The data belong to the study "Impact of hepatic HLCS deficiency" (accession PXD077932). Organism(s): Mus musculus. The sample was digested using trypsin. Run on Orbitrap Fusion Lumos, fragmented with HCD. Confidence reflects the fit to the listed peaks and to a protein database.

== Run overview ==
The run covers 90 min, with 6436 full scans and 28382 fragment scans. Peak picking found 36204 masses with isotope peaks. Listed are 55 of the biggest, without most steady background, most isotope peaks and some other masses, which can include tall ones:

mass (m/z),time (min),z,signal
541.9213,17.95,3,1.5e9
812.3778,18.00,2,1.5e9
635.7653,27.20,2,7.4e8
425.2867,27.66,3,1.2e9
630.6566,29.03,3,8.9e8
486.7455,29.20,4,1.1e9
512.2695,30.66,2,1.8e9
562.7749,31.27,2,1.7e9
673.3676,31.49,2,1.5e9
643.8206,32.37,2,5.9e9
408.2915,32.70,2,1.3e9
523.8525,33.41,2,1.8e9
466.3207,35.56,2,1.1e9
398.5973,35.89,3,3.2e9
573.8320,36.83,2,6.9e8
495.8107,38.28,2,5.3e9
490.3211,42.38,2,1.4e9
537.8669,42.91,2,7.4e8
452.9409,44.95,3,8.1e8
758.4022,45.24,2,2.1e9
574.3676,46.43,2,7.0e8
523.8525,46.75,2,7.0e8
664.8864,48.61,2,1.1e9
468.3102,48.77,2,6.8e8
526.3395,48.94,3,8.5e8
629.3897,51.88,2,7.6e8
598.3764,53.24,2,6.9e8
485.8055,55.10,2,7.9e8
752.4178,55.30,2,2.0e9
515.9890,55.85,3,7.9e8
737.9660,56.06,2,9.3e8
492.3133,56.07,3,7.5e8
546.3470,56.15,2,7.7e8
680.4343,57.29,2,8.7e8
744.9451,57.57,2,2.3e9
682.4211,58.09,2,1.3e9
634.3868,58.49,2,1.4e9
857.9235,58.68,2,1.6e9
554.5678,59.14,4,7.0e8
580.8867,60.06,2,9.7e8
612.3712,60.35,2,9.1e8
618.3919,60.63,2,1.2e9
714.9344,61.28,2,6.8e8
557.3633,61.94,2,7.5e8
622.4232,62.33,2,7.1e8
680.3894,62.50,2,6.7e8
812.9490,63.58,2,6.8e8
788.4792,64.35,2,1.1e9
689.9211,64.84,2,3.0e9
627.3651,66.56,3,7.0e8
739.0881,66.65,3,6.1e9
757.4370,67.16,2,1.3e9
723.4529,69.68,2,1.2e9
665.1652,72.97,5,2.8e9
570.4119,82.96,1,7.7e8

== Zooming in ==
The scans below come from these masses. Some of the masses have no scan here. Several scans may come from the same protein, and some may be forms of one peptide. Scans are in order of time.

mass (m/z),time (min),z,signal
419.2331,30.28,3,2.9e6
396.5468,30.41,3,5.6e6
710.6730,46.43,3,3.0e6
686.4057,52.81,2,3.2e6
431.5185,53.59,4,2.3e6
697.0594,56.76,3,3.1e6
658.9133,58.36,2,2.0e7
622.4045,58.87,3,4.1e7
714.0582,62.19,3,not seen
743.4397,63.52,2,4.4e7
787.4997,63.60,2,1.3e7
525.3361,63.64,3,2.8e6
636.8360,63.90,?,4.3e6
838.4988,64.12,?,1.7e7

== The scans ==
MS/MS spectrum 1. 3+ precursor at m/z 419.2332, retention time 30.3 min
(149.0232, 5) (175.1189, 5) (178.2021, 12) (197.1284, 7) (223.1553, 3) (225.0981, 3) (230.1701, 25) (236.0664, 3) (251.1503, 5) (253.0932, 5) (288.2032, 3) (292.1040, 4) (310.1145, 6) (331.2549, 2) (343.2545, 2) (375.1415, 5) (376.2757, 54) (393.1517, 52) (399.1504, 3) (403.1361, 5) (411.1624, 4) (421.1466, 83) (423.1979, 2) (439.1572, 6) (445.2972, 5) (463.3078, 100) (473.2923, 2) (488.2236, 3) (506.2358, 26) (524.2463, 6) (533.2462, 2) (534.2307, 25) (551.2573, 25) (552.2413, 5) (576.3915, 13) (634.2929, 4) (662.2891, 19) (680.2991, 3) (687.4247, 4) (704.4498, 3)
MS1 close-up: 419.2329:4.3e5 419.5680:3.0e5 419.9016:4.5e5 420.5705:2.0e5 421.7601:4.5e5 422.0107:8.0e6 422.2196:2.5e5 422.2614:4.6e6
Possible peptides:
- EGDHLQISK[+229.1629], secure
From: Palmitoyl-protein thioesterase 1 (Ppt1, O88531)
Fragment matches: 223.1553 y2-H2O²⁺, 225.0981 internal-DH-CO, 230.1701 whole tag, 251.1503 internal-HL, 253.0932 internal-DH, 310.1145 internal-GDH, 376.2757 y1, 411.1624 a4, 421.1466 b4-H2O, 423.1979 internal-GDHL, 439.1572 b4, 445.2972 y2-H2O, 463.3078 y2, 524.2463 a5, 534.2307 b5-H2O, 552.2413 b5, 576.3915 y3, 662.2891 b6-H2O, 680.2991 b6, 687.4247 y4-NH3, 704.4498 y4

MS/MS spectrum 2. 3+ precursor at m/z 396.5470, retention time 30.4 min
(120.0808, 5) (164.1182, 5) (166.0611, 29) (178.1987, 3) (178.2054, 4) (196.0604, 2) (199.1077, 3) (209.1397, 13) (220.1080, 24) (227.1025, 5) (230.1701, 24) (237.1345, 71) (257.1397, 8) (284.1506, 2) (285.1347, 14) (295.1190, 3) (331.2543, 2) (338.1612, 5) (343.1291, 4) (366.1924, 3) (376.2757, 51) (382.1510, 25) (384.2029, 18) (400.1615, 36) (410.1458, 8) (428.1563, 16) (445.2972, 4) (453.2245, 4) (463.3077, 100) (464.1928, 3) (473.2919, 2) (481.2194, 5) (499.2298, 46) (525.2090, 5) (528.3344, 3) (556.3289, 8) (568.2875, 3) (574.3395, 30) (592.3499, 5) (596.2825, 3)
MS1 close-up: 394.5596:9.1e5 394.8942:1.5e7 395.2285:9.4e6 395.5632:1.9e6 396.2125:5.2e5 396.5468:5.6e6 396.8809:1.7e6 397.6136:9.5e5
Possible peptides:
- VHFDPESK[+229.1629], secure
From: Elongation factor G, mitochondrial (Gfm1, Q8K0D5)
Fragment matches: 120.0808 immonium F, 199.1077 internal-PE-CO, 209.1397 a2, 227.1025 internal-PE, 230.1701 whole tag, 237.1345 b2, 257.1397 internal-HF-CO, 285.1347 internal-HF, 366.1924 b3-H2O, 376.2757 y1, 384.2029 b3, 400.1615 internal-HFD, 445.2972 y2-H2O, 463.3077 y2, 481.2194 b4-H2O, 499.2298 b4, 568.2875 a5, 574.3395 y3-H2O, 592.3499 y3, 596.2825 b5

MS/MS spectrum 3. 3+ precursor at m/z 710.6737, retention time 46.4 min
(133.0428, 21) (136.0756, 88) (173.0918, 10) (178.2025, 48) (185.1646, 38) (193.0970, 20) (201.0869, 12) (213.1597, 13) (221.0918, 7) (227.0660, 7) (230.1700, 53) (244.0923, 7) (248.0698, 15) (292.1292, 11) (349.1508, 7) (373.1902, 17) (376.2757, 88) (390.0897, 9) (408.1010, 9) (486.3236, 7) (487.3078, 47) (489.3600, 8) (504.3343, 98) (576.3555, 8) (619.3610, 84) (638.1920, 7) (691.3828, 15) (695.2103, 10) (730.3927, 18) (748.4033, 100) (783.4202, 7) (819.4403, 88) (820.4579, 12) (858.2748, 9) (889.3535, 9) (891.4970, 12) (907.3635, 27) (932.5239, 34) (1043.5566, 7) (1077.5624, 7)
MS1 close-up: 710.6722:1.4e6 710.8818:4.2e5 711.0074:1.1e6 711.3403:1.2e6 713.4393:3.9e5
Possible peptides:
- VIC[+57.0215]SC[+57.0215]TEGYQLAEDQK[+229.1629], secure
From: Coagulation factor IX (F9, P16294)
Fragment matches: 133.0428 immonium C(cam), 136.0756 immonium Y, 173.0918 internal-AE-CO, 185.1646 a2, 193.0970 internal-GY-CO, 201.0869 internal-AE, 213.1597 b2, 221.0918 internal-GY, 230.1700 whole tag, 244.0923 internal-DQ, 248.0698 internal-C[+57.0215]S, 292.1292 internal-YQ, 349.1508 internal-GYQ, 373.1902 b3, 376.2757 y1, 390.0897 internal-C[+57.0215]SC[+57.0215]-H2O, 408.1010 internal-C[+57.0215]SC[+57.0215], 486.3236 y2-H2O, 487.3078 y2-NH3, 504.3343 y2, 619.3610 y3, 730.3927 y4-H2O, 748.4033 y4, 819.4403 y5, 889.3535 b8-H2O, 907.3635 b8, 932.5239 y6, 1043.5566 y7-NH3

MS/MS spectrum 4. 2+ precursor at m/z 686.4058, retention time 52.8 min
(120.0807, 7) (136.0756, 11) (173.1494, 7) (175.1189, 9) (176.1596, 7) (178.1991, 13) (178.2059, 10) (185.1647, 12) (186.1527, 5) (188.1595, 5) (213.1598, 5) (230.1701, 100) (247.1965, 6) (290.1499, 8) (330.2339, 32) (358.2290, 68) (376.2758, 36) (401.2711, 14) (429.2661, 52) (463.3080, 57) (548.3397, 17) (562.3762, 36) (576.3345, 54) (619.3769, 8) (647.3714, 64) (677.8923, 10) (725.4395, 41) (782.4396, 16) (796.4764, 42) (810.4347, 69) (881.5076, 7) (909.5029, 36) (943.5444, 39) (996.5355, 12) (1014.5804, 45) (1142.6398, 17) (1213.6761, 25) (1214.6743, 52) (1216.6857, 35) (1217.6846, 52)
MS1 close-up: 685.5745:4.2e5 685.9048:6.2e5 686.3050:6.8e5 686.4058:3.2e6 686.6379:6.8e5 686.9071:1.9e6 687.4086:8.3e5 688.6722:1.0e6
Possible peptides:
- [+229.1629]-QAFAYVSK[+229.1629], secure
From: m-AAA protease-interacting protein 1, mitochondrial (Maip1, Q8BHE8)
Fragment matches: 120.0807 immonium F, 136.0756 immonium Y, 230.1701 whole tag, 290.1499 internal-AFA, 330.2339 a1, 358.2290 b1, 376.2758 y1, 401.2711 a2, 429.2661 b2, 463.3080 y2, 548.3397 a3, 562.3762 y3, 576.3345 b3, 619.3769 a4, 647.3714 b4, 677.8923 parent-NH3²⁺, 725.4395 y4, 782.4396 a5, 796.4764 y5, 810.4347 b5, 881.5076 a6, 909.5029 b6, 943.5444 y6, 996.5355 b7, 1014.5804 y7

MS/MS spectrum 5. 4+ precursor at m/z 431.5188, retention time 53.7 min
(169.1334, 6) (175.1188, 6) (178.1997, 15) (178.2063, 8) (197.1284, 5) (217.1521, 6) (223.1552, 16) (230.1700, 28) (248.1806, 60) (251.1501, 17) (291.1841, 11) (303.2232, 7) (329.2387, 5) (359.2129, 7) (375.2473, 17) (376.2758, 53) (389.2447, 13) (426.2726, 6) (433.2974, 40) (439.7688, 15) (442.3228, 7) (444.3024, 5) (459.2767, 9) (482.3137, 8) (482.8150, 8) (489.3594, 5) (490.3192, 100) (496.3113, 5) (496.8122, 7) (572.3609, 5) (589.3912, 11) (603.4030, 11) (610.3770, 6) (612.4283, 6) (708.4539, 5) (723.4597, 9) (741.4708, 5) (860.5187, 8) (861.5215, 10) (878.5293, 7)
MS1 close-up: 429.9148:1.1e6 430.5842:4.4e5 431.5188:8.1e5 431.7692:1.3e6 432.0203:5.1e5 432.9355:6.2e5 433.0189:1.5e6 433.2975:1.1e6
Possible peptides:
- [+229.1629]-HLTPVTLELGGK[+229.1629], secure
From: Aldehyde dehydrogenase family 3 member A2 (Aldh3a2, P47740) (or a close relative)
Fragment matches: 169.1334 internal-PV-CO, 197.1284 internal-PV, 217.1521 y2²⁺, 230.1700 whole tag, 291.1841 b3²⁺, 376.2758 y1, 389.2447 b5²⁺, 433.2974 y2, 439.7688 b6²⁺, 490.3192 y3, 496.3113 b7²⁺, 603.4030 y4, 860.5187 b6-H2O, 878.5293 b6

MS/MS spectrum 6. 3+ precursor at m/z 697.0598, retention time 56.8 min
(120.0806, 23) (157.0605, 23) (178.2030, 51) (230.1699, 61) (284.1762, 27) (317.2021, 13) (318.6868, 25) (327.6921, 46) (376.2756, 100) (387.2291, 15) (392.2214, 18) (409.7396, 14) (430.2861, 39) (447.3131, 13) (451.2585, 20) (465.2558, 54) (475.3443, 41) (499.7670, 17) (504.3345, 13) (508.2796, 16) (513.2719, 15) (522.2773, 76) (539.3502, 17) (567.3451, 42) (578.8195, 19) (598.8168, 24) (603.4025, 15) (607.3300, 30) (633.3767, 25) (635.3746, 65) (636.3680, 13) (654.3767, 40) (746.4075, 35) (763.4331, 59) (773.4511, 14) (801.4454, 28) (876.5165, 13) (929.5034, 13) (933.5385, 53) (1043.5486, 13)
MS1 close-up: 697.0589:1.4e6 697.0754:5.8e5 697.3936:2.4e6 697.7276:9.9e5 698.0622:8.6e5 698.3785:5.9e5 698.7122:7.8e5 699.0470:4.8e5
Possible peptides:
- [+229.1629]-SIHSFQNLGIQC[+57.0215]VK[+229.1629], secure
From: Transcription factor p65 (Rela, Q04207)
Fragment matches: 120.0806 immonium F, 230.1699 whole tag, 284.1762 b3²⁺, 317.2021 b1, 318.6868 b4-H2O²⁺, 327.6921 b4²⁺, 376.2756 y1, 392.2214 b5-H2O²⁺, 430.2861 b2, 465.2558 b6²⁺, 475.3443 y2, 508.2796 y11³⁺, 513.2719 b7-H2O²⁺, 522.2773 b7²⁺, 539.3502 a3, 567.3451 b3, 578.8195 b8²⁺, 598.8168 b9-NH3²⁺, 607.3300 b9²⁺, 635.3746 y3, 636.3680 b4-H2O, 654.3767 b4, 746.4075 y4-NH3, 763.4331 y4, 773.4511 a5, 801.4454 b5, 876.5165 y5, 929.5034 b6, 933.5385 y6, 1043.5486 b7

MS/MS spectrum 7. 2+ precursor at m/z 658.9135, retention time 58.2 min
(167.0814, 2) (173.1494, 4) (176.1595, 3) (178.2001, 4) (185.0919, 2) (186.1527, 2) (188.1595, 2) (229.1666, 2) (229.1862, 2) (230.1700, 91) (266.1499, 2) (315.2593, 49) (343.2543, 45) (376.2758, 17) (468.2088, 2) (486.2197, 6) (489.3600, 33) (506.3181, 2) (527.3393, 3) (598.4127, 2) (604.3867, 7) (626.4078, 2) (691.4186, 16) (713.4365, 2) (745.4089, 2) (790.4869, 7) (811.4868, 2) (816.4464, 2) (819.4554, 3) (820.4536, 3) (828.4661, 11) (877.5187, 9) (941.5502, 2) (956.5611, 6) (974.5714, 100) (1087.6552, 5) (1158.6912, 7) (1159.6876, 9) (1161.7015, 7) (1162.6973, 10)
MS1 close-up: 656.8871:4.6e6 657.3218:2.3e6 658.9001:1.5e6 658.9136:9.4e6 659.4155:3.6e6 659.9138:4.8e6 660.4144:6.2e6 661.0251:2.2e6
Possible peptides:
- [+229.1629]-IPSVSDLK[+229.1629], secure
From: Elongation factor G, mitochondrial (Gfm1, Q8K0D5)
Fragment matches: 167.0814 internal-PS-H2O, 185.0919 internal-PS, 230.1700 whole tag, 315.2593 a1, 343.2543 b1, 376.2758 y1, 486.2197 internal-PSVSD, 489.3600 y2, 527.3393 b3, 598.4127 a4, 604.3867 y3, 626.4078 b4, 691.4186 y4, 713.4365 b5, 790.4869 y5, 828.4661 b6, 877.5187 y6, 941.5502 b7, 956.5611 y7-H2O, 974.5714 y7

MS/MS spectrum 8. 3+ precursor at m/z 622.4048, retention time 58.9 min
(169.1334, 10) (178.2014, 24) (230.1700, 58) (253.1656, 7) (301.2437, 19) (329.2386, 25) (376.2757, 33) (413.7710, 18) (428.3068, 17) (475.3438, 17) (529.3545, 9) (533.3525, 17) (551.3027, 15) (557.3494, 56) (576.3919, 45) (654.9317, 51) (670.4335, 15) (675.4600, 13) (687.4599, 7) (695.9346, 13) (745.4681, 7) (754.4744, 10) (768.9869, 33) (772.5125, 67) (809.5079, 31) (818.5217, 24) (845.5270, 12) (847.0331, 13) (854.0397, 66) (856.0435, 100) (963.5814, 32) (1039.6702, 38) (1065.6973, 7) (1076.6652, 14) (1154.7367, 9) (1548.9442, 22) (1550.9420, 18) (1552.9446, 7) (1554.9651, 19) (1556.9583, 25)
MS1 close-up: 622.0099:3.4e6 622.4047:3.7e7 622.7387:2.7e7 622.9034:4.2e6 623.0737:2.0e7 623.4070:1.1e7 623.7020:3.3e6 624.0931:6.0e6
Possible peptides:
- [+229.1629]-VVEIRPGLPVTVK[+229.1629], secure
From: Peroxisomal sarcosine oxidase (Pipox, Q9D826)
Fragment matches: 230.1700 whole tag, 301.2437 a1, 329.2386 b1, 376.2757 y1, 413.7710 b5²⁺, 428.3068 b2, 475.3438 y2, 529.3545 a3, 557.3494 b3, 576.3919 y3, 654.9317 y10²⁺, 670.4335 b4, 675.4600 y4, 695.9346 b11²⁺, 745.4681 b12²⁺, 768.9869 y12²⁺, 772.5125 y5, 809.5079 b5-NH3, 963.5814 b7-NH3, 1039.6702 y8, 1076.6652 b8-NH3

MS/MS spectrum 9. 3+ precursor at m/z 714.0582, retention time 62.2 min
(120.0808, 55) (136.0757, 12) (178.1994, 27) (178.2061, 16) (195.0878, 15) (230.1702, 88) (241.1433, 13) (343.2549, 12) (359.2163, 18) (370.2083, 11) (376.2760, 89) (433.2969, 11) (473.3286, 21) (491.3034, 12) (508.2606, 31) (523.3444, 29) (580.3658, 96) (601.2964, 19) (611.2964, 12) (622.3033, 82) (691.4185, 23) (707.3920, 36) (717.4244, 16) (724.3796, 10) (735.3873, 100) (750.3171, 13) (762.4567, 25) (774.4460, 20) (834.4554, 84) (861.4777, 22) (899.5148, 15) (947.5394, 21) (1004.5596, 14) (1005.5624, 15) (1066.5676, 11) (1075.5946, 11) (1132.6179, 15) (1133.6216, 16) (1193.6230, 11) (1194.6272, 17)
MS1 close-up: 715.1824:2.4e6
Possible peptides:
- [+229.1629]-YDNIVIGAGFSGHGFK[+229.1629], secure
From: Peroxisomal sarcosine oxidase (Pipox, Q9D826)
Fragment matches: 120.0808 immonium F, 136.0757 immonium Y, 195.0878 internal-GH, 230.1702 whole tag, 359.2163 y4²⁺, 376.2760 y1, 508.2606 b2, 523.3444 y2, 580.3658 y3, 622.3033 b3, 707.3920 a4, 717.4244 y4, 735.3873 b4, 774.4460 y5, 834.4554 b5, 861.4777 y6, 947.5394 b6, 1004.5596 b7, 1005.5624 b7 13C, 1075.5946 b8, 1132.6179 b9, 1133.6216 b9 13C, 1193.6230 y10

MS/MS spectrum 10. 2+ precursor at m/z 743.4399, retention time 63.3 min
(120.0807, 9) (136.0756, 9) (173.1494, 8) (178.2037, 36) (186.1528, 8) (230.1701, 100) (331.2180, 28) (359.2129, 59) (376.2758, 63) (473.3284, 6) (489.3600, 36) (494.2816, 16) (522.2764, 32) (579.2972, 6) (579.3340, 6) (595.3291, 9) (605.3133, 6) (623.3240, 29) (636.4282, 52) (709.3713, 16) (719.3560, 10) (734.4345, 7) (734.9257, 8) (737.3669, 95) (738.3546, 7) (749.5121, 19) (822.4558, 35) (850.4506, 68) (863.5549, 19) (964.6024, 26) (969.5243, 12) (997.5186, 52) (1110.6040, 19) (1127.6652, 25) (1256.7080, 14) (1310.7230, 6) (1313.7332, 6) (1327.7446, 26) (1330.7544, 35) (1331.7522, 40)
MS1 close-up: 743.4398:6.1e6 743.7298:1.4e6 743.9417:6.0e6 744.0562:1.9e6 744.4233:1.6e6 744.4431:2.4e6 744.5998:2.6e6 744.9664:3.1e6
Possible peptides:
- [+229.1629]-EYTNIFLK[+229.1629], secure
From: Coagulation factor IX (F9, P16294)
Fragment matches: 120.0807 immonium F, 136.0756 immonium Y, 230.1701 whole tag, 331.2180 a1, 359.2129 b1, 376.2758 y1, 489.3600 y2, 494.2816 a2, 522.2764 b2, 595.3291 a3, 605.3133 b3-H2O, 623.3240 b3, 636.4282 y3, 709.3713 a4, 719.3560 b4-H2O, 734.4345 parent-H2O²⁺, 734.9257 parent-NH3²⁺, 737.3669 b4, 749.5121 y4, 822.4558 a5, 850.4506 b5, 863.5549 y5, 964.6024 y6, 969.5243 a6, 997.5186 b6, 1110.6040 b7, 1127.6652 y7

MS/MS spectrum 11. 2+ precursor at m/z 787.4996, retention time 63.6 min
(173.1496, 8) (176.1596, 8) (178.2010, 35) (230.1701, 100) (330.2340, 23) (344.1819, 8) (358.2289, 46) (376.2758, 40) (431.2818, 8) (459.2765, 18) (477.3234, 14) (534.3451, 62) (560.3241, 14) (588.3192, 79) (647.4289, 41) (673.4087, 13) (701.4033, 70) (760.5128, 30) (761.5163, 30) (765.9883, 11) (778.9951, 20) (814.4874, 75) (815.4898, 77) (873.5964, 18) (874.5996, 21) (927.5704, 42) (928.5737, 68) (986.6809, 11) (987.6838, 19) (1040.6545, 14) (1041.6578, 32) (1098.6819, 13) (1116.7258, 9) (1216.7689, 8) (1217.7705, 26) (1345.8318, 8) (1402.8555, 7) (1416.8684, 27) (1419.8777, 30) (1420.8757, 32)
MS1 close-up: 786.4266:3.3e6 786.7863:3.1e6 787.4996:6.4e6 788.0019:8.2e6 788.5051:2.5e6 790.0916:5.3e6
Possible peptides:
- [+229.1629]-QTELLLLGTK[+229.1629], secure
From: Peroxisomal sarcosine oxidase (Pipox, Q9D826)
Fragment matches: 230.1701 whole tag, 330.2340 a1, 344.1819 internal-TEL, 358.2289 b1, 376.2758 y1, 431.2818 a2, 459.2765 b2, 477.3234 y2, 534.3451 y3, 560.3241 a3, 588.3192 b3, 647.4289 y4, 673.4087 a4, 701.4033 b4, 760.5128 y5, 814.4874 b5, 815.4898 b5 13C, 873.5964 y6, 927.5704 b6, 986.6809 y7, 1040.6545 b7, 1216.7689 y9

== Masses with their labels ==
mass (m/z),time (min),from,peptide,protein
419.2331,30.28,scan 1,EGDHLQISK[+229.1629],Ppt1
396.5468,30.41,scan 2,VHFDPESK[+229.1629],Gfm1
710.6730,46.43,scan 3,VIC[+57.0215]SC[+57.0215]TEGYQLAEDQK[+229.1629],F9
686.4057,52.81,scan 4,[+229.1629]-QAFAYVSK[+229.1629],Maip1
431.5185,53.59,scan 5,[+229.1629]-HLTPVTLELGGK[+229.1629],Aldh3a2 (or a close relative)
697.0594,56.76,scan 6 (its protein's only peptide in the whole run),[+229.1629]-SIHSFQNLGIQC[+57.0215]VK[+229.1629],Rela (rests on one peptide)
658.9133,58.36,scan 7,[+229.1629]-IPSVSDLK[+229.1629],Gfm1
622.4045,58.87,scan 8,[+229.1629]-VVEIRPGLPVTVK[+229.1629],Pipox
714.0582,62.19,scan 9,[+229.1629]-YDNIVIGAGFSGHGFK[+229.1629],Pipox
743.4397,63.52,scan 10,[+229.1629]-EYTNIFLK[+229.1629],F9
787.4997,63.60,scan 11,[+229.1629]-QTELLLLGTK[+229.1629],Pipox
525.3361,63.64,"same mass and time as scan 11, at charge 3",[+229.1629]-QTELLLLGTK[+229.1629],Pipox
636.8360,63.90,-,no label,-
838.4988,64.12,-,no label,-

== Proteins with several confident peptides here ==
- Scans 2 and 7: 2 peptides of Elongation factor G, mitochondrial (Gfm1, Q8K0D5). These scans cover residues 274-281 and 482-489 of its 751 residues.
- Scans 3 and 10: 2 peptides of Coagulation factor IX (F9, P16294). These scans cover residues 153-168 and 350-357 of its 471 residues.
- Scans 8, 9 and 11: 3 peptides of Peroxisomal sarcosine oxidase (Pipox, Q9D826). These scans cover residues 89-98, 175-187 and 337-352 of its 390 residues.